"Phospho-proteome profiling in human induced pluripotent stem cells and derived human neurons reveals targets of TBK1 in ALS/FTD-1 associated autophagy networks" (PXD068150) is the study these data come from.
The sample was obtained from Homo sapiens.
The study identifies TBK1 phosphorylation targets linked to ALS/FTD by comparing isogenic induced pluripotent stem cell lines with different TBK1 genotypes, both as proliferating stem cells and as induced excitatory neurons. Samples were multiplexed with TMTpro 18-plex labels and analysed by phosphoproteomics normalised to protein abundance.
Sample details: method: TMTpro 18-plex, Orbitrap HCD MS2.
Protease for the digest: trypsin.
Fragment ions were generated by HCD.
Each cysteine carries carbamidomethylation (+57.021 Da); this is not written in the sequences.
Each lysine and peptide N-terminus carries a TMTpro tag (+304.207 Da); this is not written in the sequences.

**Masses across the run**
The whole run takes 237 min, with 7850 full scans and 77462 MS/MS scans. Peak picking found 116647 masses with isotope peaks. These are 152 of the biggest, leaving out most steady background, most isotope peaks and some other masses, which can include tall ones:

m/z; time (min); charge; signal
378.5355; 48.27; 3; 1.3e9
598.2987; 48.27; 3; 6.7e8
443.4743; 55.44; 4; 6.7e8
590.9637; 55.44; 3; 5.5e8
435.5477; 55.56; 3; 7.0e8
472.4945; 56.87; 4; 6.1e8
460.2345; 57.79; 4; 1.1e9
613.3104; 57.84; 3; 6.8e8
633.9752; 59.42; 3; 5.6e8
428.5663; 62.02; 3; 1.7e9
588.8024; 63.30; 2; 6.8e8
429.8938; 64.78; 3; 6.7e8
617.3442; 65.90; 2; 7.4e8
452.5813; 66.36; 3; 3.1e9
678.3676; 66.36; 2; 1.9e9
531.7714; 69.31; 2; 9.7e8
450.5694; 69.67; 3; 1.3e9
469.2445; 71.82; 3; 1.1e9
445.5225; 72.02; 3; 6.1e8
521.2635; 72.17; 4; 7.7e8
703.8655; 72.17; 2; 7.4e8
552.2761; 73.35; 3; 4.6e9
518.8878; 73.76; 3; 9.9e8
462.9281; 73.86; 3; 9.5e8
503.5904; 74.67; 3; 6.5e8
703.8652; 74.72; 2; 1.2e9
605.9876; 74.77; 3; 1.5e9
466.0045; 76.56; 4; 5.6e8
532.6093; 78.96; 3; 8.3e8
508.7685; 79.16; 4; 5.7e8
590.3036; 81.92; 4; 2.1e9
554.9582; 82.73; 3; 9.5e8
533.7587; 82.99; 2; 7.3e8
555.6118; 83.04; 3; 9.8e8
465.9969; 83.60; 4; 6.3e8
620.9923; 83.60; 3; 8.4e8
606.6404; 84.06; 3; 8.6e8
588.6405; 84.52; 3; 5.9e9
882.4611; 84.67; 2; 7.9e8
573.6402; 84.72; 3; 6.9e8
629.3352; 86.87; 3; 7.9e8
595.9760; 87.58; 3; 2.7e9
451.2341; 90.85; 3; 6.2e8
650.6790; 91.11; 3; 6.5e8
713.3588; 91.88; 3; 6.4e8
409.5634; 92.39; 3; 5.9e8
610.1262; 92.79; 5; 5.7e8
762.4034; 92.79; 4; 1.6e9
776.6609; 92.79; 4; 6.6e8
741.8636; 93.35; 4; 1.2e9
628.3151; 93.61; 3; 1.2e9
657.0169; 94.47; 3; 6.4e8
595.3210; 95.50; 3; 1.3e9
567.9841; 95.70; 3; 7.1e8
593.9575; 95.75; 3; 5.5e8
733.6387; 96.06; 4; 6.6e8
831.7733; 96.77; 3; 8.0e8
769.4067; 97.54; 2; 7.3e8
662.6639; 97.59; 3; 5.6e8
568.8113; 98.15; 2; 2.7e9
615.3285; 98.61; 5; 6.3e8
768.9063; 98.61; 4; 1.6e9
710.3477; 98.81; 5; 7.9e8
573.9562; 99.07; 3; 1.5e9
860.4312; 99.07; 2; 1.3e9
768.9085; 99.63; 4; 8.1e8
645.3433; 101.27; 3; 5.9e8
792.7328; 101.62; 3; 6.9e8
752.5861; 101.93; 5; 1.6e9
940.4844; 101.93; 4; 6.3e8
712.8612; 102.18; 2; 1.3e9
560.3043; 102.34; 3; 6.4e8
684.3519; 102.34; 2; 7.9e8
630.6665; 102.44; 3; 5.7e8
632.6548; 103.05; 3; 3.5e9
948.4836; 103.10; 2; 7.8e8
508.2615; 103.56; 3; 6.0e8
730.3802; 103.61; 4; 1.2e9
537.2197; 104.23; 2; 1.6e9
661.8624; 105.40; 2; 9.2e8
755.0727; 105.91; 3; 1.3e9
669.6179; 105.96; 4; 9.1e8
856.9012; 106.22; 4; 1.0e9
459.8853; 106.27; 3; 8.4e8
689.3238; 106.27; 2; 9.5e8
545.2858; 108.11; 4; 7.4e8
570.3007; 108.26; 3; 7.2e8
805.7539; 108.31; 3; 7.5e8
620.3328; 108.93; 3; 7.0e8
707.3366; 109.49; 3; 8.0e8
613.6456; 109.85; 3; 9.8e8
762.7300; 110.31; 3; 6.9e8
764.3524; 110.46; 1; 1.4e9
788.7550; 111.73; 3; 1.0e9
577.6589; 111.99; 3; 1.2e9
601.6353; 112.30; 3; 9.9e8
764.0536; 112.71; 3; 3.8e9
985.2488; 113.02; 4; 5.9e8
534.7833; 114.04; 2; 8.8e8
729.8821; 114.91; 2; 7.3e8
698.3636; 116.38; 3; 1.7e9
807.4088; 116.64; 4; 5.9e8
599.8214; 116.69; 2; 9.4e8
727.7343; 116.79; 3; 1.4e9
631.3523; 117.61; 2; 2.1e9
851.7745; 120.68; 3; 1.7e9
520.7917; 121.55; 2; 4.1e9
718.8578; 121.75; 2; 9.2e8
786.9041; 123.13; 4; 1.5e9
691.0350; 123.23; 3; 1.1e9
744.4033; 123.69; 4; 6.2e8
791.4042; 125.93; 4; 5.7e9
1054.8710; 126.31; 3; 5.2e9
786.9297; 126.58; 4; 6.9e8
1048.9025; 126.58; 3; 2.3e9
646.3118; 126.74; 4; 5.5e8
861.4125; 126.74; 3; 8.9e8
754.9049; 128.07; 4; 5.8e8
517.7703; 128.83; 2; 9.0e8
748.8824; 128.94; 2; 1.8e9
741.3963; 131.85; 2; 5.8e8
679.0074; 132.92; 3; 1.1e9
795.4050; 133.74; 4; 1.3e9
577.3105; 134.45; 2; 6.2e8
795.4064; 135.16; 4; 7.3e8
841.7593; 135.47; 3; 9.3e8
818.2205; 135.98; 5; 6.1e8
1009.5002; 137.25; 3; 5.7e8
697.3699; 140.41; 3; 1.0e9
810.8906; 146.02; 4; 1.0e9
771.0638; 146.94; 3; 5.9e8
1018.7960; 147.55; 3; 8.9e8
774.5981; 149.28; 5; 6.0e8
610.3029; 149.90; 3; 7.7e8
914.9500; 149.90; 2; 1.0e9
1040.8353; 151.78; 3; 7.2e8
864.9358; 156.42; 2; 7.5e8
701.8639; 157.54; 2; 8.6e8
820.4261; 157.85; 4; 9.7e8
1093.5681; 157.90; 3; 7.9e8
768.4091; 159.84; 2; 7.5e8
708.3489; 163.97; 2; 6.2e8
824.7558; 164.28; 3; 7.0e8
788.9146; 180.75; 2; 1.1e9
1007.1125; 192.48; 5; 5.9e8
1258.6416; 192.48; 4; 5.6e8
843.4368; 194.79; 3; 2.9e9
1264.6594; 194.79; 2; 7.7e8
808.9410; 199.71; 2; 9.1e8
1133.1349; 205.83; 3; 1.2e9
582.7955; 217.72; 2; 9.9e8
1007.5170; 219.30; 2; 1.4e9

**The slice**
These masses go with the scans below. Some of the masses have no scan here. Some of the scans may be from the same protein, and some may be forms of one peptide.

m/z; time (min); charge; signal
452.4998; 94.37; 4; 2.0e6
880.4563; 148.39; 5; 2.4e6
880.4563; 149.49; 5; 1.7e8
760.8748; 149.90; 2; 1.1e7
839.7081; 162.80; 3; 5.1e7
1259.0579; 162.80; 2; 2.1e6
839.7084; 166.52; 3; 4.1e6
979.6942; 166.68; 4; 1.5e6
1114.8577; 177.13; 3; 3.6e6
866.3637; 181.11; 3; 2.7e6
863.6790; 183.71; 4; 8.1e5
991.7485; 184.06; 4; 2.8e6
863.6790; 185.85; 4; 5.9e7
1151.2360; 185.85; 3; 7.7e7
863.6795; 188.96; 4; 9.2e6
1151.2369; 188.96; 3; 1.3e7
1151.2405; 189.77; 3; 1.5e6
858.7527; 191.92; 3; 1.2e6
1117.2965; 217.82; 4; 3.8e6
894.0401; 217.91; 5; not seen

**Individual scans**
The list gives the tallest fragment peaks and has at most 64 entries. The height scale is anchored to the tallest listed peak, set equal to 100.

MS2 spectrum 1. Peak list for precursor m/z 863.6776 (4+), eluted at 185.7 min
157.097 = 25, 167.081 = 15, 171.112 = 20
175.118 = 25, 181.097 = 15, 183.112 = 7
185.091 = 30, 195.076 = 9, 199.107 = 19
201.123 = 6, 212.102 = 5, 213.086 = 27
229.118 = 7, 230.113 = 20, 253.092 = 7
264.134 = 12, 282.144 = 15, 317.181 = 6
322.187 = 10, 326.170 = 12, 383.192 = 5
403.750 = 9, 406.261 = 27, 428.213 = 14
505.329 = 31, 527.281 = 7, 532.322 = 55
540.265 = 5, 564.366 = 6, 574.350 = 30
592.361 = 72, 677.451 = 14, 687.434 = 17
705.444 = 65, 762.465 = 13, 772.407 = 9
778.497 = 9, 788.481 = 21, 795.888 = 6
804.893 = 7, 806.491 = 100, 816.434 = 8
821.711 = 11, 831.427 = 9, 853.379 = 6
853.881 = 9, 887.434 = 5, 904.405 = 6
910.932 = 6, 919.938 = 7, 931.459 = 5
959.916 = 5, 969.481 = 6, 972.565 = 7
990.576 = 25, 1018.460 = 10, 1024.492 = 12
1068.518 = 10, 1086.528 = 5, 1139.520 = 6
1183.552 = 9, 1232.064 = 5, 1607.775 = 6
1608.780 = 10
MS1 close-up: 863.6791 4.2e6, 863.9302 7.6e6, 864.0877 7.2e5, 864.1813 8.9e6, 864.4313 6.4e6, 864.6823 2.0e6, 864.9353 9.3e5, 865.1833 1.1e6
Peak assignments:
- 175.118: y1
- 322.187: y2
- 532.322: y4
- 853.379: y14^2
- 406.261: b1
- 505.329: b2
- 592.361: b3
- 705.444: b4
- 806.491: b5
- 990.576: b7
- 816.434: y7-98
- 931.459: y8-98
- 1068.518: y9-98
- 1183.552: y10-98
- 1607.775: y14-98
- 959.916: y16-17^2
- 574.350: b3-18
- 687.434: b4-18
- 788.481: b5-18
- 972.565: b7-18
- 564.366: a3
- 677.451: a4
- 778.497: a5
- 157.097: int. PS-28
- 167.081: int. PS-18
- 171.112: int. TP-28
- 181.097: int. TP-18
- 183.112: int. SL-18
- 185.091: int. PS
- 199.107: int. TP
- 201.123: int. SL
- 212.102: int. TQ-18
- 213.086: int. PD
- 229.118: int. VE
- 230.113: int. TQ
- 253.092: int. DH
- 264.134: int. PSP-18
- 282.144: int. PSP
- 326.170: int. PDL
- 383.192: int. TPSP
- 428.213: int. PTTQ
- 527.281: int. PTTQV
- 540.265: int. PDLVD
- 853.881: y14^2 isotope
- 1608.780: y14-98 isotope
Match: TVSLTPSPTTQVETPDLVDHDNTS(+79.97)PLFR, probability 85% or TVSLTPSPTTQVETPDLVDHDNT(+79.97)SPLFR, probability 15%

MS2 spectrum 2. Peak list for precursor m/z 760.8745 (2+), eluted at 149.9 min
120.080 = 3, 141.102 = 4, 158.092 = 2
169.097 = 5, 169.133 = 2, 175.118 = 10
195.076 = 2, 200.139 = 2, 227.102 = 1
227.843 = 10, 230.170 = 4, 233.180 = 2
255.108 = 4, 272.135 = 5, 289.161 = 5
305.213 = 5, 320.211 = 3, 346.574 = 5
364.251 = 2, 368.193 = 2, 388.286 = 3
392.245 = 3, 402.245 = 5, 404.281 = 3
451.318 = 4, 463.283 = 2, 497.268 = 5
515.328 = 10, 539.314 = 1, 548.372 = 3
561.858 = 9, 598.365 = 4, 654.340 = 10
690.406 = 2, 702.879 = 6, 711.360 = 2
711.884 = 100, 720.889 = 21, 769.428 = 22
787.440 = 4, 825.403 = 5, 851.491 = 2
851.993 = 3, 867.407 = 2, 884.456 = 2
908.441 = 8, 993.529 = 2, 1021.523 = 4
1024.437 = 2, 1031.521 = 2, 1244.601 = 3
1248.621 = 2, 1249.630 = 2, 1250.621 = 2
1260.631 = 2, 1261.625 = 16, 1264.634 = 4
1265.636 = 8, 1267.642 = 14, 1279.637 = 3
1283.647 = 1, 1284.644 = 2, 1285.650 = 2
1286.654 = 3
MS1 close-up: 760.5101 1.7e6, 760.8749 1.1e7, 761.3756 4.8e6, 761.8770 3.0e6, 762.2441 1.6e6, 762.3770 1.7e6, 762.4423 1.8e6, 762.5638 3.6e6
Peak assignments:
- 175.118: y1
- 289.161: y2
- 402.245: y3
- 515.328: y4
- 867.407: y7
- 392.245: b1
- 539.314: b2
- 654.340: b3
- 711.360: b4
- 825.403: b5
- 158.092: y1-17
- 272.135: y2-17
- 598.365: y5-98
- 769.428: y7-98
- 884.456: y8-98
- 1031.521: y9-98
- 908.441: b6-98
- 1021.523: b7-98
- 364.251: a1
- 711.884: precursor-98^2
- 120.080: imm. F
- 305.213: cleaved tag
Match: SFDGNT(+79.97)LLNR, probability 99%

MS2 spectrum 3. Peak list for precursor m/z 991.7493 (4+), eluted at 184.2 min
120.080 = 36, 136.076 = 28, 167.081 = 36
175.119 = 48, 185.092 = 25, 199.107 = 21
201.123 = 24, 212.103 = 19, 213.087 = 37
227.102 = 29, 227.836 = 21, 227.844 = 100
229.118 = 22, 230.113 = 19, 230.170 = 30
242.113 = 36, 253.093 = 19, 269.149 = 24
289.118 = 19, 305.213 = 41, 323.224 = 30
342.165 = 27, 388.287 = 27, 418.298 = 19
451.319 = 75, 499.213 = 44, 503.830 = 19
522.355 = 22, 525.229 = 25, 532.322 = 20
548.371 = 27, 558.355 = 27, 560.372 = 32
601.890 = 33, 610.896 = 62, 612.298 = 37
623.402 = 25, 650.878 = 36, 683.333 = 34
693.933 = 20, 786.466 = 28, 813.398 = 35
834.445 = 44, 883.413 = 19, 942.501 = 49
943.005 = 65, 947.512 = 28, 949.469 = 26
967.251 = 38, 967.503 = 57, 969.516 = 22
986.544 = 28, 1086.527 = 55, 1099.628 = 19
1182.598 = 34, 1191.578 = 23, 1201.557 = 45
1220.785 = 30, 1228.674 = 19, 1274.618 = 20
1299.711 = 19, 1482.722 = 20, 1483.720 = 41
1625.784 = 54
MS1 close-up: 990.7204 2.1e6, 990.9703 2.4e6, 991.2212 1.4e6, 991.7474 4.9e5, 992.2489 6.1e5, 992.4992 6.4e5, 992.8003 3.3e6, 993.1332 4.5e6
Peak assignments:
- 175.119: y1
- 532.322: y4
- 834.445: y7
- 949.469: y8
- 1086.527: y9
- 1201.557: y10
- 1625.784: y14
- 813.398: y14^2
- 1191.578: y21^2
- 1274.618: y23-98^2
- 503.830: b4-98^2
- 560.372: b5-98^2
- 1220.785: b6-98
- 610.896: b6-98^2
- 650.878: b6-18^2
- 967.251: precursor-98^4
- 120.080: imm. F
- 305.213: cleaved tag
- 967.503: precursor-98^4 isotope
Match: KTVS(+79.97)LTPS(+79.97)PTTQVETPDLVDHDNTSPLFR, probability 55% or KT(+79.97)VSLTPS(+79.97)PTTQVETPDLVDHDNTSPLFR, probability 15% or KTVS(+79.97)LTPSPTTQVET(+79.97)PDLVDHDNTSPLFR, probability 10%

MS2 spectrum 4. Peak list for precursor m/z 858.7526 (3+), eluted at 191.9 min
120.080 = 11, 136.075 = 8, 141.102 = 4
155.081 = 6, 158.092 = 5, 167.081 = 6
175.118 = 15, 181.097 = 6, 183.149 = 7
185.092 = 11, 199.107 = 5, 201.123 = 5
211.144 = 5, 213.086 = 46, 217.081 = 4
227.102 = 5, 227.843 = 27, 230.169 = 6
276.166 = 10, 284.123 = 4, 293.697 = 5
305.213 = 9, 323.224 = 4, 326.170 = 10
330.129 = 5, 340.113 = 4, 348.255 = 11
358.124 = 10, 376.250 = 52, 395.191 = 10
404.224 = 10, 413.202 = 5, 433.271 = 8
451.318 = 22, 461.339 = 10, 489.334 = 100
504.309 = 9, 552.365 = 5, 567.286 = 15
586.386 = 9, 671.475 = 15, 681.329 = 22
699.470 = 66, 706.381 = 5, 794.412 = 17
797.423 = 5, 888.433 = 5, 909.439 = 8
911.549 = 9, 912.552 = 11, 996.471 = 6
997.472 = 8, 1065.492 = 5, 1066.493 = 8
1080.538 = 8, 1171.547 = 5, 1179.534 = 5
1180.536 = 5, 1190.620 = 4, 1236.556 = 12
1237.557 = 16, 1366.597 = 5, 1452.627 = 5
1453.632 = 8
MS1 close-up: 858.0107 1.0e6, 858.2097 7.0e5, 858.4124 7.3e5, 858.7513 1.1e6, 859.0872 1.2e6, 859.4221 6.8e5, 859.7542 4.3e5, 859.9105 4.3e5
Peak assignments:
- 175.118: y1
- 276.166: y2
- 404.224: y3
- 567.286: y4
- 681.329: y5
- 794.412: y6
- 909.439: y7
- 996.471: y8
- 376.250: b1
- 489.334: b2
- 586.386: b3
- 699.470: b4
- 911.549: b6
- 158.092: y1-17
- 1065.492: y9-98
- 1179.534: y10-98
- 1236.556: y11-98
- 1452.627: y13-98
- 348.255: a1
- 461.339: a2
- 671.475: a4
- 183.149: int. IP-28
- 185.092: int. PD-28
- 201.123: int. LS
- 211.144: int. IP
- 213.086: int. PD
- 217.081: int. SE
- 326.170: int. IPD
- 413.202: int. PDLS
- 136.075: imm. Y
- 305.213: cleaved tag
- 1180.536: y10-98 isotope
- 1237.557: y11-98 isotope
- 1453.632: y13-98 isotope
Match: AIPIPDLSEGNS(+79.97)SDINYQTR, probability 85% or AIPIPDLSEGNSS(+79.97)DINYQTR, probability 5% or AIPIPDLS(+79.97)EGNSSDINYQTR, probability 5%

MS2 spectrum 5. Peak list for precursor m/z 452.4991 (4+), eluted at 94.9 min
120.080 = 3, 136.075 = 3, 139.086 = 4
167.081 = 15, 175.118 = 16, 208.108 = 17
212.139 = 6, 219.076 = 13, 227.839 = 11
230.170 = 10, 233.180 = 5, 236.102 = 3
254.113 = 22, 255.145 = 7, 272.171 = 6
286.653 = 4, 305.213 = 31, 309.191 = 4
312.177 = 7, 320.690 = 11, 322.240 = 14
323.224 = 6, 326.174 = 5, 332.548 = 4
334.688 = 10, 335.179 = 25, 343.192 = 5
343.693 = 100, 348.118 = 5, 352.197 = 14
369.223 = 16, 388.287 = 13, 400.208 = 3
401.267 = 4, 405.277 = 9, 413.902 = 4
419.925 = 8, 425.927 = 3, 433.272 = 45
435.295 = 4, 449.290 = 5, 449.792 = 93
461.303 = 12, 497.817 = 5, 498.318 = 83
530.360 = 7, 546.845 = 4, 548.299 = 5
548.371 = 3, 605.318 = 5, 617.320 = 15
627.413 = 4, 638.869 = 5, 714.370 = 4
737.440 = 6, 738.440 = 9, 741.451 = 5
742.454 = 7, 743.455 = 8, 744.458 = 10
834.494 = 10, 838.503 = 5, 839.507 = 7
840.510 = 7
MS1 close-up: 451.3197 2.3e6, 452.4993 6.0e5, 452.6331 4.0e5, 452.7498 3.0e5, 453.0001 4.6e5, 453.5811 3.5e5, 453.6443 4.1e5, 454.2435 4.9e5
Peak assignments:
- 175.118: y1
- 272.171: y2
- 369.223: y3
- 401.267: y4^2
- 449.792: y5^2
- 498.318: y6^2
- 332.548: y6^3
- 546.845: y7^2
- 433.272: b1
- 548.299: b2
- 255.145: y2-17
- 352.197: y3-17
- 638.869: y9-98^2
- 617.320: b3-98
- 714.370: b4-98
- 405.277: a1
- 530.360: int. PK
- 627.413: int. PPK
- 305.213: cleaved tag
Match: QDS(+79.97)PPPKPPR, probability 99%

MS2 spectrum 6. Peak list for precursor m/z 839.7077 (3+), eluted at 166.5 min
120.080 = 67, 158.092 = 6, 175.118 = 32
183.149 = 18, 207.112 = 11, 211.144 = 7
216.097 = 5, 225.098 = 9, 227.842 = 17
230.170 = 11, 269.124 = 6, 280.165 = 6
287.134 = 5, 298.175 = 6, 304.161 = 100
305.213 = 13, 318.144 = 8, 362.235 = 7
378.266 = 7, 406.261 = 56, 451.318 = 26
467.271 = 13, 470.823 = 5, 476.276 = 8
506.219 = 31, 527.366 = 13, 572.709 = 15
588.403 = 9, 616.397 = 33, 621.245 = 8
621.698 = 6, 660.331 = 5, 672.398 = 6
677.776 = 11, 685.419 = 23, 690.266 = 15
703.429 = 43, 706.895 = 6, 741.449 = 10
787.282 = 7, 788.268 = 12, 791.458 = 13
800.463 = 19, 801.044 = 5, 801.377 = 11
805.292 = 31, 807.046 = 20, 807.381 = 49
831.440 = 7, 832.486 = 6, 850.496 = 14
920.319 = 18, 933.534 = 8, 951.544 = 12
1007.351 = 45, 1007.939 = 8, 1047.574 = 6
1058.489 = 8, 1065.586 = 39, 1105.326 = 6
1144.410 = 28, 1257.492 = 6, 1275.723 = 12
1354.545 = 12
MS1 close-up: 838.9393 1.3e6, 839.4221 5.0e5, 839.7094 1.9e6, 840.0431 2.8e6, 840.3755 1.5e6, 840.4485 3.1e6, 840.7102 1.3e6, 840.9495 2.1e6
Peak assignments:
- 175.118: y1
- 304.161: y2
- 506.219: y4
- 621.245: y5
- 1105.326: y9
- 621.698: y10^2
- 406.261: b1
- 616.397: b3
- 703.429: b4
- 850.496: b5
- 951.544: b6
- 1065.586: b7
- 1275.723: b9
- 706.895: b10^2
- 158.092: y1-17
- 287.134: y2-17
- 690.266: y6-98
- 805.292: y7-98
- 920.319: y8-98
- 1007.351: y9-98
- 1144.410: y10-98
- 572.709: y10-98^2
- 1257.492: y11-98
- 1354.545: y12-98
- 677.776: y12-98^2
- 685.419: b4-18
- 832.486: b5-18
- 933.534: b6-18
- 1047.574: b7-18
- 1058.489: b17-98^2
- 378.266: a1
- 588.403: a3
- 807.046: precursor-98^3
- 183.149: int. PL-28
- 211.144: int. PL
- 216.097: int. TN
- 225.098: int. HS
- 280.165: int. PLS-18
- 298.175: int. PLS
- 660.331: int. PLSFTN
- 120.080: imm. F
- 305.213: cleaved tag
- 807.381: precursor-98^3 isotope
Match: TPLSFTNPLHSDDS(+79.97)DSDER, probability 99%

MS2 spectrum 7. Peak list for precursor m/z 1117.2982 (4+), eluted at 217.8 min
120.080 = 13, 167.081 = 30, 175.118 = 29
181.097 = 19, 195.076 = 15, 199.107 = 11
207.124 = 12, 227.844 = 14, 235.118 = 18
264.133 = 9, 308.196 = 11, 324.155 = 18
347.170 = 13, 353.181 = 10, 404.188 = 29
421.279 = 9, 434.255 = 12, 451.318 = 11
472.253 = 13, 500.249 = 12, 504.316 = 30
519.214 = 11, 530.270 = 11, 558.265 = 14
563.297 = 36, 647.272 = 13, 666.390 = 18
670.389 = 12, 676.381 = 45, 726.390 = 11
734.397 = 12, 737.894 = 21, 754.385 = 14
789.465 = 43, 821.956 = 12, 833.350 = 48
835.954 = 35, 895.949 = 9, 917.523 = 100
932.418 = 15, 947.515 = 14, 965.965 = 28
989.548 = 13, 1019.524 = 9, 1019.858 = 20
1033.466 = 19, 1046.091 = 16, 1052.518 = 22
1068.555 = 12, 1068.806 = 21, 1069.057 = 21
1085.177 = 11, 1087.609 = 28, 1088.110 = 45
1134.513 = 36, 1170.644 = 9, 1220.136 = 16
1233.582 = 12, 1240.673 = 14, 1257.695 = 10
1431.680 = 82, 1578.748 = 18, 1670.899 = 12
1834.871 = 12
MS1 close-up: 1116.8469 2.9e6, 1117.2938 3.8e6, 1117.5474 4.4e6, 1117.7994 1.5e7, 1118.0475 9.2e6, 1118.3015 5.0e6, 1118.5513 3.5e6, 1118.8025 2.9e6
Peak assignments:
- 175.118: y1
- 404.188: y3
- 519.214: y4
- 647.272: y5
- 833.350: y6
- 932.418: y7
- 1033.466: y8
- 1134.513: y9
- 1233.582: y10
- 1431.680: y12
- 1578.748: y13
- 965.965: y17^2
- 434.255: b1
- 563.297: b2
- 676.381: b3
- 789.465: b4
- 917.523: b5
- 1240.673: b8
- 737.894: b10^2
- 1670.899: b12
- 835.954: b12^2
- 989.548: b15^2
- 1046.091: b16^2
- 1087.609: b17-98^2
- 181.097: int. PT-18
- 199.107: int. PT
- 207.124: int. PH-28
- 235.118: int. PH
- 308.196: int. PPI
- 324.155: int. PPE
- 353.181: int. PPSA
- 421.279: int. PPIL
- 500.249: int. PPSAF
- 504.316: int. PVPPI
- 558.265: int. PPEPH
- 120.080: imm. F
- 1088.110: b17-98^2 isotope
Match: EEILQPPEPHPVPPILT(+79.97)PS(+79.97)PPSAFPTVTTVWQDNDR, probability 90%

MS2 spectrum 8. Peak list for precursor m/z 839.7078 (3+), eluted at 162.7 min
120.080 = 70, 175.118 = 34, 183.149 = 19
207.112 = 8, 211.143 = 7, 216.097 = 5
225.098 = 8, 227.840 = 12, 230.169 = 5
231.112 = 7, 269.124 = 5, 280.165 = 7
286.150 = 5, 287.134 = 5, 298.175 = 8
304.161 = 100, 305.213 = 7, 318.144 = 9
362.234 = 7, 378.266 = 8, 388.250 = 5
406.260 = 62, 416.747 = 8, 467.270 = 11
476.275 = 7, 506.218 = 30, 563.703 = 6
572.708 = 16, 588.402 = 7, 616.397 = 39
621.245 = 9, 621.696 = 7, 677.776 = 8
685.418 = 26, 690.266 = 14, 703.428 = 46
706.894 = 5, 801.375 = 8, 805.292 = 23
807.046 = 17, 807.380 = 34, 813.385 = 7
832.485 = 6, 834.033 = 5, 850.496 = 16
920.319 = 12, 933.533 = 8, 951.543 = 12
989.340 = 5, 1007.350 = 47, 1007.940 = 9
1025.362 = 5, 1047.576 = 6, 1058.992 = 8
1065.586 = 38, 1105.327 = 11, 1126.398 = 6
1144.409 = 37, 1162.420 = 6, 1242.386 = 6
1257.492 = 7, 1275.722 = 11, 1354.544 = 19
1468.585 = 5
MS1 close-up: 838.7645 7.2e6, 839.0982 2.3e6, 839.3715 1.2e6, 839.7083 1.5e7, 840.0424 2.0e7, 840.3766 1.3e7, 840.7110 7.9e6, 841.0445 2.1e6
The same precursor as scan 6, but 4 min earlier. The peaks in common include scan 6's b9, b10^2, y1, y2, y4, y5, y9 and y10^2.
Peak assignments:
- 175.118: y1
- 304.161: y2
- 506.218: y4
- 621.245: y5
- 1105.327: y9
- 1242.386: y10
- 621.696: y10^2
- 406.260: b1
- 616.397: b3
- 703.428: b4
- 850.496: b5
- 951.543: b6
- 1065.586: b7
- 1275.722: b9
- 706.894: b10^2
- 286.150: y2-18
- 287.134: y2-17
- 690.266: y6-98
- 805.292: y7-98
- 920.319: y8-98
- 1007.350: y9-98
- 1144.409: y10-98
- 572.708: y10-98^2
- 1257.492: y11-98
- 1354.544: y12-98
- 677.776: y12-98^2
- 1468.585: y13-98
- 685.418: b4-18
- 832.485: b5-18
- 933.533: b6-18
- 1047.576: b7-18
- 378.266: a1
- 588.402: a3
- 807.046: precursor-98^3
- 834.033: precursor-17^3
- 183.149: int. PL-28
- 211.143: int. PL
- 216.097: int. TN
- 225.098: int. HS
- 280.165: int. PLS-18
- 298.175: int. PLS
- 120.080: imm. F
- 305.213: cleaved tag
- 807.380: precursor-98^3 isotope
Match: TPLSFTNPLHSDDS(+79.97)DSDER, probability 99%

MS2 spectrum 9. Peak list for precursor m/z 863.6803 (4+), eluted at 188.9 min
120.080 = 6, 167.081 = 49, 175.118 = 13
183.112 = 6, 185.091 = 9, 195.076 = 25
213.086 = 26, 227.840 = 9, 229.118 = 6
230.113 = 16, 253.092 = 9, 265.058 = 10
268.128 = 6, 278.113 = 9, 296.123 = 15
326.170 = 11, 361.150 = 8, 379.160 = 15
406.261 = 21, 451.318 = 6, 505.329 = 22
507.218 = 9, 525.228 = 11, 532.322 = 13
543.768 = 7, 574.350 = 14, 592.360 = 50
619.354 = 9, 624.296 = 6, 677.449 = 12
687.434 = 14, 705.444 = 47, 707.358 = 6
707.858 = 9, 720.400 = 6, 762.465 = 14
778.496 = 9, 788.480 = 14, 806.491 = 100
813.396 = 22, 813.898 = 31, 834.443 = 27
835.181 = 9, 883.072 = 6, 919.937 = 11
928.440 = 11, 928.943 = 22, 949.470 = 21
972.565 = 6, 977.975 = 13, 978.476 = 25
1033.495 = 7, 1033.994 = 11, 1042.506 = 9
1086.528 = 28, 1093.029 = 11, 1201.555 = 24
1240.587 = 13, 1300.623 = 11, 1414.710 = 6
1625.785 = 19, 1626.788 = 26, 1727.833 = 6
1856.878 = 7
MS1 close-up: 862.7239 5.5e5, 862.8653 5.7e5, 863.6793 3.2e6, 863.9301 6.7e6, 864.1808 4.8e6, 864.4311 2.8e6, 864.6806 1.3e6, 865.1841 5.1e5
Same precursor as scan 1, but 3 min later. A modification may sit on another residue here, which would move the fragments between the two sites. The peaks in common include that scan's b1, b2, b3, b4, b5, y1 and y4.
Peak assignments:
- 175.118: y1
- 532.322: y4
- 619.354: y5
- 720.400: y6
- 834.443: y7
- 949.470: y8
- 1086.528: y9
- 543.768: y9^2
- 1201.555: y10
- 1300.623: y11
- 707.358: y12^2
- 1625.785: y14
- 813.396: y14^2
- 928.440: y16^2
- 977.975: y17^2
- 406.261: b1
- 505.329: b2
- 592.360: b3
- 705.444: b4
- 806.491: b5
- 919.937: y16-17^2
- 1033.495: y18-17^2
- 574.350: b3-18
- 687.434: b4-18
- 788.480: b5-18
- 972.565: b7-98
- 677.449: a4
- 778.496: a5
- 167.081: int. SP-18
- 185.091: int. SP
- 213.086: int. PD
- 229.118: int. VE
- 230.113: int. TQ
- 253.092: int. DH
- 265.058: int. PS(+79.97)
- 326.170: int. PDL
- 120.080: imm. F
- 707.858: y12^2 isotope
- 813.898: y14^2 isotope
- 928.943: y16^2 isotope
- 978.476: y17^2 isotope
- 1033.994: y18-17^2 isotope
- 1626.788: y14 isotope
Match: TVSLTPS(+79.97)PTTQVETPDLVDHDNTSPLFR, probability 90% or TVSLTPSPT(+79.97)TQVETPDLVDHDNTSPLFR, probability 5%

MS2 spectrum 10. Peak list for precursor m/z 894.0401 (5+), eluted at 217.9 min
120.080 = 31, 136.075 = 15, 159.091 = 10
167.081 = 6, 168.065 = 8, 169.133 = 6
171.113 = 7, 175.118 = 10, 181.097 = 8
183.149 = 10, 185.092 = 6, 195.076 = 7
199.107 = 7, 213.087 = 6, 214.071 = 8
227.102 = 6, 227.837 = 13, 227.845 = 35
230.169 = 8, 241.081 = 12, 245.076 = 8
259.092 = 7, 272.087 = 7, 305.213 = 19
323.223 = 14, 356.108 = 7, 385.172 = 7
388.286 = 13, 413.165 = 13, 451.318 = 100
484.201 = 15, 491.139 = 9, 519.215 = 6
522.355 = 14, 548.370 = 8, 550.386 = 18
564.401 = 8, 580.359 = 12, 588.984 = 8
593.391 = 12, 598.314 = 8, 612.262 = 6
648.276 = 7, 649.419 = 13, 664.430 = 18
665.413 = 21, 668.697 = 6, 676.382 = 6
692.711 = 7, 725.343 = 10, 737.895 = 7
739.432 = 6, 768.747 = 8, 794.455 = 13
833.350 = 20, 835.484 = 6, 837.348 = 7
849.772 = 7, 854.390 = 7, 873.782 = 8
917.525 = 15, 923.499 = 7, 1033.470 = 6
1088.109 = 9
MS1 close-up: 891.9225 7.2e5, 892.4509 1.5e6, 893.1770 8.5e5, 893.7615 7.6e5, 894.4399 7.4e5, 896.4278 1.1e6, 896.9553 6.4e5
Peak assignments:
- 175.118: y1
- 519.215: y4
- 833.350: y6
- 1033.470: y8
- 676.382: b3
- 917.525: b5
- 737.895: b10^2
- 120.080: imm. F
- 159.091: imm. W
- 305.213: cleaved tag
Match: EEILQPPEPHPVPPILT(+79.97)PS(+79.97)PPSAFPTVTTVWQDNDR, probability 20% or EEILQPPEPHPVPPILTPS(+79.97)PPS(+79.97)AFPTVTTVWQDNDR, probability 10% or EEILQPPEPHPVPPILTPS(+79.97)PPSAFPTVT(+79.97)TVWQDNDR, probability 5% or EEILQPPEPHPVPPILTPS(+79.97)PPSAFPT(+79.97)VTTVWQDNDR, probability 5%

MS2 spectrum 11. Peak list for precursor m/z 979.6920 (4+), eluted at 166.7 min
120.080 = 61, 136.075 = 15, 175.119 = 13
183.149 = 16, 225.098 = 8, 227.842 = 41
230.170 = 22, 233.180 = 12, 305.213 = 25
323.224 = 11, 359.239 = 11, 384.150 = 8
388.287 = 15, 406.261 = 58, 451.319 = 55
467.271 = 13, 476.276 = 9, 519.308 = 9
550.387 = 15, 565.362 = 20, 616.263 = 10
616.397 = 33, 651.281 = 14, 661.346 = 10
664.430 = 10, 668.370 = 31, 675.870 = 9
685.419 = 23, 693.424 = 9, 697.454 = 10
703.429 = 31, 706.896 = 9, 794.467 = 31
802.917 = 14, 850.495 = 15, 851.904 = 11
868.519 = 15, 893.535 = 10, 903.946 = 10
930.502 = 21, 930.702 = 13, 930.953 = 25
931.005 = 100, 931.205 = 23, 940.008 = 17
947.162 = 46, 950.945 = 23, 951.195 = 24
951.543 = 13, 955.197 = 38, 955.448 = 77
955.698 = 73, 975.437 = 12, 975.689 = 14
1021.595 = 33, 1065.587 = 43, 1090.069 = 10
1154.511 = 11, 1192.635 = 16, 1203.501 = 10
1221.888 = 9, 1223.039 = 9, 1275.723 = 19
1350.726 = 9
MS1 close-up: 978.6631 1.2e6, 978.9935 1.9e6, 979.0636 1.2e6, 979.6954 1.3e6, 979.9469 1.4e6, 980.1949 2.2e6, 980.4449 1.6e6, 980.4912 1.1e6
Compared with scan 8, the neutral mass is about 1398.64 Da heavier. Shared peaks include scan 8's b1, b3, b4, b5, b6, b7, b9 and b10^2.
Peak assignments:
- 451.319: y1
- 565.362: y2
- 693.424: y3
- 794.467: y4
- 893.535: y5
- 1021.595: y7
- 851.904: y12^2
- 406.261: b1
- 616.397: b3
- 703.429: b4
- 850.495: b5
- 951.543: b6
- 1065.587: b7
- 1275.723: b9
- 706.896: b10^2
- 802.917: y12-98^2
- 903.946: y14-98^2
- 1203.501: y19-98^2
- 685.419: b4-18
- 955.197: precursor-98^4
- 975.437: precursor-17^4
- 120.080: imm. F
- 305.213: cleaved tag
- 955.448: precursor-98^4 isotope
- 955.698: precursor-98^4 2nd isotope
- 975.689: precursor-17^4 isotope
Match: TPLSFTNPLHSDDS(+79.97)DSDERNS(+79.97)DGAVTQNK, probability 50% or TPLSFTNPLHS(+79.97)DDSDSDERNS(+79.97)DGAVTQNK, probability 40%

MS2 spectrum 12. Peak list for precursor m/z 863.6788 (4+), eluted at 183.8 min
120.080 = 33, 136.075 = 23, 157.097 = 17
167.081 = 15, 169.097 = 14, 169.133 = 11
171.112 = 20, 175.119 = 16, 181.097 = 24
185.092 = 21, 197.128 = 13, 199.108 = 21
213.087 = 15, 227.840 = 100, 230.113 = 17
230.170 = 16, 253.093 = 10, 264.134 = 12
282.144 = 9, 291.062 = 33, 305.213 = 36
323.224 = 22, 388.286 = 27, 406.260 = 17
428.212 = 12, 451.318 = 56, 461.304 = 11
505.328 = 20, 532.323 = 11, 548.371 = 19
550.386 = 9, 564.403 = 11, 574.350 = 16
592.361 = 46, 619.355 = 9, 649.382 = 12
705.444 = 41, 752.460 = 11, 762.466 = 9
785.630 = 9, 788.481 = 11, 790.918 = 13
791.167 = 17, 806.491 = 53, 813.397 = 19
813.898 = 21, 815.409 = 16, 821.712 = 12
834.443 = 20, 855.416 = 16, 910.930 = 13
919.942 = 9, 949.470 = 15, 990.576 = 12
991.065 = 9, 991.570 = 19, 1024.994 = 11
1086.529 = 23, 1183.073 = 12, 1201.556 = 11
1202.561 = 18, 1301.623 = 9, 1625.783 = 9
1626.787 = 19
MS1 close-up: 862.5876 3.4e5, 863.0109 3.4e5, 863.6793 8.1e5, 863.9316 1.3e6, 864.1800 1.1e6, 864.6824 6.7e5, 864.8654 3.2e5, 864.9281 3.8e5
Same precursor as scan 1, but 2 min earlier. A modification may sit on another residue here, which would move the fragments between the two sites. The peaks in common include that scan's b1, b2, b3, b4, b5, b7, y1 and y4.
Peak assignments:
- 175.119: y1
- 532.323: y4
- 619.355: y5
- 834.443: y7
- 949.470: y8
- 1086.529: y9
- 1201.556: y10
- 1625.783: y14
- 813.397: y14^2
- 406.260: b1
- 505.328: b2
- 592.361: b3
- 705.444: b4
- 806.491: b5
- 990.576: b7
- 574.350: b3-18
- 788.481: b5-18
- 264.134: int. PSP-18
- 282.144: int. PSP
- 428.212: int. PTTQ
- 120.080: imm. F
- 305.213: cleaved tag
- 813.898: y14^2 isotope
Match: TVSLTPSPTTQVET(+79.97)PDLVDHDNTSPLFR, probability 55% or TVSLTPSPT(+79.97)TQVETPDLVDHDNTSPLFR, probability 15% or TVSLTPSPTT(+79.97)QVETPDLVDHDNTSPLFR, probability 15% or TVSLTPS(+79.97)PTTQVETPDLVDHDNTSPLFR, probability 5%

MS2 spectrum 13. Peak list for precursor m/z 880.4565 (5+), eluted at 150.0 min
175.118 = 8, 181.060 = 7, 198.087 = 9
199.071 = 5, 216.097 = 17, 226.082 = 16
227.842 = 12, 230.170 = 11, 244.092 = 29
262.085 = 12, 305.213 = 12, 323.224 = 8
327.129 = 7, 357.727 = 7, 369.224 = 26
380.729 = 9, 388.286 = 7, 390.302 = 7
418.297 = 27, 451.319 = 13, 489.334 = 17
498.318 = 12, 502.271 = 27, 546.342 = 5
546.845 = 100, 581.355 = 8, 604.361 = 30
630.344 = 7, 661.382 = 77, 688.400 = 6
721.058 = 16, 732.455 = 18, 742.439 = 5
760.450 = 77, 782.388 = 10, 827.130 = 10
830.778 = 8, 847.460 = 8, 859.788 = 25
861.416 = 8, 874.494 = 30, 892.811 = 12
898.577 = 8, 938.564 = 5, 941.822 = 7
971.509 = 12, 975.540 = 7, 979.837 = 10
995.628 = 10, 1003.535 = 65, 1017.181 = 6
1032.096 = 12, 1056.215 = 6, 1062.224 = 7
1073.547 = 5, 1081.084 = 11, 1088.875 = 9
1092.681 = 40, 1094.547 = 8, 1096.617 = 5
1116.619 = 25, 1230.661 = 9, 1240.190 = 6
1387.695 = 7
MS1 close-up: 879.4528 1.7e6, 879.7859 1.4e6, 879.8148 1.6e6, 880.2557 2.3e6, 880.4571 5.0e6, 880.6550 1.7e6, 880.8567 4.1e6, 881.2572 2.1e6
Peak assignments:
- 175.118: y1
- 369.224: y3
- 898.577: y5
- 995.628: y6
- 498.318: y6^2
- 1092.681: y7
- 546.845: y7^2
- 630.344: y8^2
- 1081.084: y13^2
- 721.058: y13^3
- 830.778: y16^3
- 859.788: y17^3
- 892.811: y18^3
- 941.822: y19^3
- 979.837: y20^3
- 1094.547: y23^3
- 418.297: b1
- 489.334: b2
- 604.361: b3
- 661.382: b4
- 760.450: b5
- 874.494: b6
- 1003.535: b7
- 1116.619: b8
- 1230.661: b9
- 581.355: y8-98^2
- 1032.096: y13-98^2
- 1096.617: y14-98^2
- 1240.190: y17-98^2
- 742.439: b5-18
- 390.302: a1
- 732.455: a5
- 975.540: a7
- 198.087: int. NT-18
- 216.097: int. NT
- 226.082: int. NE-18
- 244.092: int. NE
- 262.085: int. NM(+15.99)
- 305.213: cleaved tag
Match: IADGVNEINTENM(+15.99)VSSIEPEKQDS(+79.97)PPPKPPR as its M+1 isotope, probability 98%

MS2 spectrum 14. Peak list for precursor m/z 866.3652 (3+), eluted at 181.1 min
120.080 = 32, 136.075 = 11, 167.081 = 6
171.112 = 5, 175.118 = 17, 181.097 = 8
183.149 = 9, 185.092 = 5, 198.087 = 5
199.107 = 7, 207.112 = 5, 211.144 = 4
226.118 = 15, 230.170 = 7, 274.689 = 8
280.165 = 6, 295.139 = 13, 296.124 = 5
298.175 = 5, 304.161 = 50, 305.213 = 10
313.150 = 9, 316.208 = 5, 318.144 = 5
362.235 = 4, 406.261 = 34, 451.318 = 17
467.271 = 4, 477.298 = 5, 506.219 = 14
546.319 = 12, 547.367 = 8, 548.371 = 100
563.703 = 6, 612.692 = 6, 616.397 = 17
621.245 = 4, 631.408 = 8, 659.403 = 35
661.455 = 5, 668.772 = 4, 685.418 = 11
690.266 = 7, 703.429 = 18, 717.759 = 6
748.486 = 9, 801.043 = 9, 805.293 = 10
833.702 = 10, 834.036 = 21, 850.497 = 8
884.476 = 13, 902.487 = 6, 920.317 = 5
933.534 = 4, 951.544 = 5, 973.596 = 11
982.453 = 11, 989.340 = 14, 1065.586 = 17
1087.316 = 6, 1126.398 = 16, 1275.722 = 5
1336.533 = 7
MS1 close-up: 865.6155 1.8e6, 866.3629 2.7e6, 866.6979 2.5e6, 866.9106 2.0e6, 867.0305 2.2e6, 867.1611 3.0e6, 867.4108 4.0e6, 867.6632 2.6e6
Against scan 8, the neutral mass is about 79.97 Da heavier. Shared peaks include that scan's b5, b6, b7, b9, y1, y2, y4 and y5.
Peak assignments:
- 175.118: y1
- 304.161: y2
- 506.219: y4
- 621.245: y5
- 406.261: b1
- 616.397: b3
- 703.429: b4
- 850.497: b5
- 951.544: b6
- 1065.586: b7
- 1275.722: b9
- 690.266: y6-98
- 805.293: y7-98
- 920.317: y8-98
- 1087.316: y9-98
- 612.692: y10-98^2
- 717.759: y12-98^2
- 685.418: b4-18
- 933.534: b6-18
- 833.702: precursor-98^3
- 280.165: int. PLS-18
- 295.139: int. TNP-18
- 298.175: int. PLS
- 313.150: int. TNP
- 120.080: imm. F
- 305.213: cleaved tag
- 834.036: precursor-98^3 isotope
Match: TPLSFTNPLHS(+79.97)DDS(+79.97)DSDER, probability 99%

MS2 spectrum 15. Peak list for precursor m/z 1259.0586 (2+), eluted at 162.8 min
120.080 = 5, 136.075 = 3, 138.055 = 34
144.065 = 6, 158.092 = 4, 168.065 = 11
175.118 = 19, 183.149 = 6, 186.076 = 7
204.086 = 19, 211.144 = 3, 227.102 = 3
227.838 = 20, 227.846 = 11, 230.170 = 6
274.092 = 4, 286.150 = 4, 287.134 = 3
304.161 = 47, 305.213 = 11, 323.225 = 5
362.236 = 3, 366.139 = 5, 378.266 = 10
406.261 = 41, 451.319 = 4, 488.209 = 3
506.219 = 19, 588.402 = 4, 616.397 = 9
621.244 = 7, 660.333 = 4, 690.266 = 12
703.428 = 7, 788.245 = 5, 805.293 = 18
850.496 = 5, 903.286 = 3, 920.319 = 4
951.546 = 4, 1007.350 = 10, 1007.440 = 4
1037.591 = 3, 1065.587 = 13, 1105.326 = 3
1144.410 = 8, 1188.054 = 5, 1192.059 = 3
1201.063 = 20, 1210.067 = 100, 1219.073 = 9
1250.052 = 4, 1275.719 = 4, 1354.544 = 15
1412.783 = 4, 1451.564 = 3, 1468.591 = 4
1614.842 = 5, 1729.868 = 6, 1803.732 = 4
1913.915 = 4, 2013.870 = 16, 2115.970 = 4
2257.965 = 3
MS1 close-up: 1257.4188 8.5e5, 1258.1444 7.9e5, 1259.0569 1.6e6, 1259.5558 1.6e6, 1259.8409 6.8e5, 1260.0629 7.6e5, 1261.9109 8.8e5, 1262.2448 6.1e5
The same neutral mass as scan 8, at another charge and at about the same time. The peaks in common include scan 8's b6, b7, b9, y1, y2, y4, y5 and y9.
Peak assignments:
- 175.118: y1
- 304.161: y2
- 506.219: y4
- 621.244: y5
- 788.245: y6
- 1105.326: y9
- 406.261: b1
- 616.397: b3
- 703.428: b4
- 850.496: b5
- 951.546: b6
- 1065.587: b7
- 1275.719: b9
- 1412.783: b10
- 1614.842: b12
- 1729.868: b13
- 158.092: y1-17
- 286.150: y2-18
- 287.134: y2-17
- 488.209: y4-18
- 690.266: y6-98
- 805.293: y7-98
- 920.319: y8-98
- 1007.350: y9-98
- 1144.410: y10-98
- 1354.544: y12-98
- 1468.591: y13-98
- 1803.732: y16-98
- 2013.870: y18-98
- 1007.440: y18-98^2
- 1913.915: b15-98
- 2115.970: b17-98
- 378.266: a1
- 588.402: a3
- 1037.591: a7
- 1210.067: precursor-98^2
- 1250.052: precursor-18^2
- 183.149: int. PL-28
- 211.144: int. PL
- 660.333: int. PLSFTN
- 120.080: imm. F
- 305.213: cleaved tag
Match: TPLSFTNPLHSDDS(+79.97)DSDER, probability 99%

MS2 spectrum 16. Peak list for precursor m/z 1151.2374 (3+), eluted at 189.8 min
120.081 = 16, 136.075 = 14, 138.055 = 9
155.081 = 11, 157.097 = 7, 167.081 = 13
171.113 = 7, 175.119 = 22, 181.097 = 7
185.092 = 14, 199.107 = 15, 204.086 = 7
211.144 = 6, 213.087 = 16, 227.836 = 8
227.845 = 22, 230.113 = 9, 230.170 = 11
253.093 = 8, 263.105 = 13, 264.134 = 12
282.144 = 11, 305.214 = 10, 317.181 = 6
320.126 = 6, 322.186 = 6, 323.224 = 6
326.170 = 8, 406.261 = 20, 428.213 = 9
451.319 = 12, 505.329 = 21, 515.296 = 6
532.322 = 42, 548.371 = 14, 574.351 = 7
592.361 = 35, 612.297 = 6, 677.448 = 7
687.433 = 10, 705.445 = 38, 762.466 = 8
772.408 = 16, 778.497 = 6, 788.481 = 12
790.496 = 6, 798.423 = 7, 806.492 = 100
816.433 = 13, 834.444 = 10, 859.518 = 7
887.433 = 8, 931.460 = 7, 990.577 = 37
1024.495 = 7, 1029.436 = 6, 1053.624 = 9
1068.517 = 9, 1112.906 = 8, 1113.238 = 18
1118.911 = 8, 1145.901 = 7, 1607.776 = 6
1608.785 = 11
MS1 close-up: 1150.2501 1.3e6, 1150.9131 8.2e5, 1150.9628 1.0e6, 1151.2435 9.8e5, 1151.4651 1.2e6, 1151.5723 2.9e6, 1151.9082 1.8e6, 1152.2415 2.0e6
Same neutral mass as scan 9, at another charge. A modification may sit on another residue here, which would move the fragments between the two sites. The peaks in common include scan 9's b1, b2, b3, b4, b5, y1 and y4.
Peak assignments:
- 175.119: y1
- 322.186: y2
- 532.322: y4
- 1029.436: y8
- 406.261: b1
- 505.329: b2
- 592.361: b3
- 705.445: b4
- 806.492: b5
- 990.577: b7
- 515.296: y4-17
- 816.433: y7-98
- 931.460: y8-98
- 1068.517: y9-98
- 1607.776: y14-98
- 574.351: b3-18
- 687.433: b4-18
- 788.481: b5-18
- 677.448: a4
- 778.497: a5
- 157.097: int. PS-28
- 167.081: int. PS-18
- 171.113: int. TP-28
- 181.097: int. TP-18
- 185.092: int. PS
- 199.107: int. TP
- 211.144: int. PL
- 213.087: int. PD
- 230.113: int. TQ
- 253.093: int. DH
- 264.134: int. PSP-18
- 282.144: int. PSP
- 326.170: int. PDL
- 428.213: int. PTTQ
- 612.297: int. PSPTTQ
- 120.081: imm. F
- 305.214: cleaved tag
- 1608.785: y14-98 isotope
Match: TVSLTPSPTTQVETPDLVDHDNTS(+79.97)PLFR, probability 80% or TVSLTPSPTTQVETPDLVDHDNT(+79.97)SPLFR, probability 10%

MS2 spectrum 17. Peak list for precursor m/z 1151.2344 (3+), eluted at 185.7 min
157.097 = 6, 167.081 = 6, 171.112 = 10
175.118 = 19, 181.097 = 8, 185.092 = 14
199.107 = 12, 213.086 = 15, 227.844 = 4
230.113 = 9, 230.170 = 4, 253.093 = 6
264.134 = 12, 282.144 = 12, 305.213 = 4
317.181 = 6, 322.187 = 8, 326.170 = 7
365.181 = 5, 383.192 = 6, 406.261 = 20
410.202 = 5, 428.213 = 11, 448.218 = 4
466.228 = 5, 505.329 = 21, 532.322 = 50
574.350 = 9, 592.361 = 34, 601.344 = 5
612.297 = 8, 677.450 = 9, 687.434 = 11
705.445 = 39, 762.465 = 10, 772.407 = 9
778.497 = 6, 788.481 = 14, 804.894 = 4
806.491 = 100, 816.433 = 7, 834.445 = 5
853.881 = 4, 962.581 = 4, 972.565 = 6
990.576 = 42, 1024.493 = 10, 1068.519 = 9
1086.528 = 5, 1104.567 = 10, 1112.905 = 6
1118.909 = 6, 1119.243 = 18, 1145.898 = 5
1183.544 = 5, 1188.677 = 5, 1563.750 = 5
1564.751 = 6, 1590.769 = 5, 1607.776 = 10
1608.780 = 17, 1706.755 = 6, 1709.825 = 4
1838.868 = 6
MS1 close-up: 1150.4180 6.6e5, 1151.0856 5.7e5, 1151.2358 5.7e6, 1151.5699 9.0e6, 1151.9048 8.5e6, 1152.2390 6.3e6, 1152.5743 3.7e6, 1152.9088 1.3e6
Same neutral mass as scan 1, at another charge and at about the same time. Shared peaks include scan 1's b2, b3, b4, b5, b7, y1, y2 and y4.
Peak assignments:
- 175.118: y1
- 322.187: y2
- 532.322: y4
- 406.261: b1
- 505.329: b2
- 592.361: b3
- 705.445: b4
- 806.491: b5
- 990.576: b7
- 1188.677: b9
- 601.344: y5-98
- 816.433: y7-98
- 1068.519: y9-98
- 1183.544: y10-98
- 1607.776: y14-98
- 574.350: b3-18
- 687.434: b4-18
- 788.481: b5-18
- 972.565: b7-18
- 677.450: a4
- 778.497: a5
- 962.581: a7
- 157.097: int. PS-28
- 167.081: int. PS-18
- 171.112: int. TP-28
- 181.097: int. TP-18
- 185.092: int. PS
- 199.107: int. TP
- 213.086: int. PD
- 230.113: int. TQ
- 253.093: int. DH
- 264.134: int. PSP-18
- 282.144: int. PSP
- 326.170: int. PDL
- 383.192: int. TPSP
- 428.213: int. PTTQ
- 612.297: int. PSPTTQ
- 305.213: cleaved tag
- 1608.780: y14-98 isotope
Match: TVSLTPSPTTQVETPDLVDHDNTS(+79.97)PLFR, probability 90%

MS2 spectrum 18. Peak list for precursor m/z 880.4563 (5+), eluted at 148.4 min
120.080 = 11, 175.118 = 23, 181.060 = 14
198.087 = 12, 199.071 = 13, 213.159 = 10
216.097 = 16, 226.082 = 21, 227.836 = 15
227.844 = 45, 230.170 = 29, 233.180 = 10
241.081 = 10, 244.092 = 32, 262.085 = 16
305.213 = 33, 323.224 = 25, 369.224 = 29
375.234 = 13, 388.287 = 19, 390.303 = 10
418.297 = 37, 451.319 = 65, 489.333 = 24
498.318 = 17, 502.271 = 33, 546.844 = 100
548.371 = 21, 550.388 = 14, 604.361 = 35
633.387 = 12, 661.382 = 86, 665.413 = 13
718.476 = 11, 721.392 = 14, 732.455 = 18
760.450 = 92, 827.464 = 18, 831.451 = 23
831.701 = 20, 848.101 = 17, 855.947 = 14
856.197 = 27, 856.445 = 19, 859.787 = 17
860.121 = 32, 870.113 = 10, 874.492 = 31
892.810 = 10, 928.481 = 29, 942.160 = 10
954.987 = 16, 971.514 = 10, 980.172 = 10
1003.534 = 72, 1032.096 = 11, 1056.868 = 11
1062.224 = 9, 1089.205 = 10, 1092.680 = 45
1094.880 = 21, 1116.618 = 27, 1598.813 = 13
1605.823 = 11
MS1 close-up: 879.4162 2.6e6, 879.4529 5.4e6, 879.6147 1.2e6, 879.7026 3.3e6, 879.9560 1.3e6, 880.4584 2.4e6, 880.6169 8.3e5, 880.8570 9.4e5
Peak assignments:
- 175.118: y1
- 369.224: y3
- 498.318: y6^2
- 1092.680: y7
- 546.844: y7^2
- 859.787: y17^3
- 892.810: y18^3
- 418.297: b1
- 489.333: b2
- 604.361: b3
- 661.382: b4
- 760.450: b5
- 874.492: b6
- 1003.534: b7
- 1116.618: b8
- 1032.096: y13-98^2
- 390.303: a1
- 633.387: a4
- 732.455: a5
- 198.087: int. NT-18
- 216.097: int. NT
- 226.082: int. NE-18
- 244.092: int. NE
- 262.085: int. NM(+15.99)
- 305.213: cleaved tag
- 860.121: y17^3 isotope
Match: IADGVNEINTENM(+15.99)VSSIEPEKQDS(+79.97)PPPKPPR as its M+1 isotope, probability 90%

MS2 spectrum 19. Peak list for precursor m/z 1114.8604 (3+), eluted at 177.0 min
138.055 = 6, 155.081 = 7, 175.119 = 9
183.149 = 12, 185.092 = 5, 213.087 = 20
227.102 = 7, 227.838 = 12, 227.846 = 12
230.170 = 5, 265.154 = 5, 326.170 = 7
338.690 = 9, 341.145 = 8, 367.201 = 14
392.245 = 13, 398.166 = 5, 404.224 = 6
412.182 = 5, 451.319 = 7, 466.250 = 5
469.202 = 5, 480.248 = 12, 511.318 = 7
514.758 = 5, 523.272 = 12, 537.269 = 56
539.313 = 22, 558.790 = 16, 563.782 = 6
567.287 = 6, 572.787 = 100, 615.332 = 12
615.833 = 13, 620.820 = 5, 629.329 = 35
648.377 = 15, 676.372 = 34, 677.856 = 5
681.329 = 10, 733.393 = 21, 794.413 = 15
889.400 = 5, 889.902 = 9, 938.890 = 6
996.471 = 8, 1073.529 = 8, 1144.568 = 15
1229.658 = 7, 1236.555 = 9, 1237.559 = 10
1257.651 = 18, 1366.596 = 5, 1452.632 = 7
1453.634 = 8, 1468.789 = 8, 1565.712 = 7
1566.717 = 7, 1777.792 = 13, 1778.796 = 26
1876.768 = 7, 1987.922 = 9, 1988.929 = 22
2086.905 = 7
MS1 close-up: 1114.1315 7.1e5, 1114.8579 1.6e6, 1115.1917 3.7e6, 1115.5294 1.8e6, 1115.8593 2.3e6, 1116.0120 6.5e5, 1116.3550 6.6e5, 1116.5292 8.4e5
Against scan 4, the neutral mass is about 768.32 Da heavier. Recurring here: scan 4's y1, y3, y4, y5, y6 and y8. Moved by the same mass: scan 4's b1 to 1144.568 (b8 here), b2 to 1257.651 (b9 here).
Peak assignments:
- 175.119: y1
- 404.224: y3
- 567.287: y4
- 681.329: y5
- 794.413: y6
- 996.471: y8
- 392.245: b1
- 539.313: b2
- 676.372: b3
- 338.690: b3^2
- 733.393: b4
- 367.201: b4^2
- 480.248: b6^2
- 1073.529: b7
- 537.269: b7^2
- 1144.568: b8
- 572.787: b8^2
- 1257.651: b9
- 629.329: b9^2
- 677.856: b10^2
- 1236.555: y11-98
- 1452.632: y13-98
- 1565.712: y14-98
- 1777.792: y16-98
- 889.400: y16-98^2
- 1987.922: y18-98
- 563.782: b8-18^2
- 620.820: b9-17^2
- 511.318: a2
- 648.377: a3
- 1229.658: a9
- 155.081: int. GP
- 185.092: int. PD-28
- 213.087: int. PD
- 227.102: int. PE
- 326.170: int. IPD
- 341.145: int. PEN
- 398.166: int. GPEN
- 412.182: int. PENA
- 889.902: y16-98^2 isotope
- 1237.559: y11-98 isotope
- 1453.634: y13-98 isotope
- 1566.717: y14-98 isotope
- 1778.796: y16-98 isotope
- 1988.929: y18-98 isotope
Match: SFHGPENAIPIPDLSEGNS(+79.97)SDINYQTR, probability 80% or SFHGPENAIPIPDLS(+79.97)EGNSSDINYQTR, probability 10%

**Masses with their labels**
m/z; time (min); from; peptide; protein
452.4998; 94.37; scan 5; QDS(+79.97)PPPKPPR; PTPN12
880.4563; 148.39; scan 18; IADGVNEINTENM(+15.99)VSSIEPEKQDS(+79.97)PPPKPPR as its M+1 isotope; PTPN12
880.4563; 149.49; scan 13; IADGVNEINTENM(+15.99)VSSIEPEKQDS(+79.97)PPPKPPR as its M+1 isotope; PTPN12
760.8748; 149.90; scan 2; SFDGNT(+79.97)LLNR; PTPN12
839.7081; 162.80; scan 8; TPLSFTNPLHSDDS(+79.97)DSDER; PTPN12
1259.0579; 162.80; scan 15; TPLSFTNPLHSDDS(+79.97)DSDER; PTPN12
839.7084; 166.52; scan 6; TPLSFTNPLHSDDS(+79.97)DSDER; PTPN12
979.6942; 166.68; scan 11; TPLSFTNPLHSDDS(+79.97)DSDERNS(+79.97)DGAVTQNK (site uncertain); PTPN12
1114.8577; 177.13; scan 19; SFHGPENAIPIPDLSEGNS(+79.97)SDINYQTR (site uncertain); PTPN12
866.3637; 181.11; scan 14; TPLSFTNPLHS(+79.97)DDS(+79.97)DSDER; PTPN12
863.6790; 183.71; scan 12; TVSLTPSPTTQVET(+79.97)PDLVDHDNTSPLFR (site uncertain); PTPN12
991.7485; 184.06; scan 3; KTVS(+79.97)LTPS(+79.97)PTTQVETPDLVDHDNTSPLFR (uncertain); PTPN12, if the peptide is right
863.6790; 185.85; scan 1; TVSLTPSPTTQVETPDLVDHDNTS(+79.97)PLFR (site uncertain); PTPN12
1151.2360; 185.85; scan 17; TVSLTPSPTTQVETPDLVDHDNTS(+79.97)PLFR; PTPN12
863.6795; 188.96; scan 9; TVSLTPS(+79.97)PTTQVETPDLVDHDNTSPLFR (site uncertain); PTPN12
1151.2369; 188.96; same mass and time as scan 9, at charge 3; TVSLTPS(+79.97)PTTQVETPDLVDHDNTSPLFR (site uncertain); PTPN12
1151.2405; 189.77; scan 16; TVSLTPSPTTQVETPDLVDHDNTS(+79.97)PLFR (site uncertain); PTPN12
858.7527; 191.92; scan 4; AIPIPDLSEGNS(+79.97)SDINYQTR (site uncertain); PTPN12
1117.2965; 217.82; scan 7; EEILQPPEPHPVPPILT(+79.97)PS(+79.97)PPSAFPTVTTVWQDNDR; PTPN12
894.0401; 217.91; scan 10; EEILQPPEPHPVPPILT(+79.97)PS(+79.97)PPSAFPTVTTVWQDNDR (only a guess); PTPN12, if the peptide is right

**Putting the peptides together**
- Scans 1, 2, 4, 5, 6, 7, 8, 9, 11, 12, 13, 14, 15, 16, 17, 18 and 19: 9 peptides of Tyrosine-protein phosphatase non-receptor type 12 (PTPN12, Q05209). These scans cover residues 309-339, 351-386, 449-458, 537-563 and 565-621 of its 780 residues. Scans 3 and 10 may belong here too.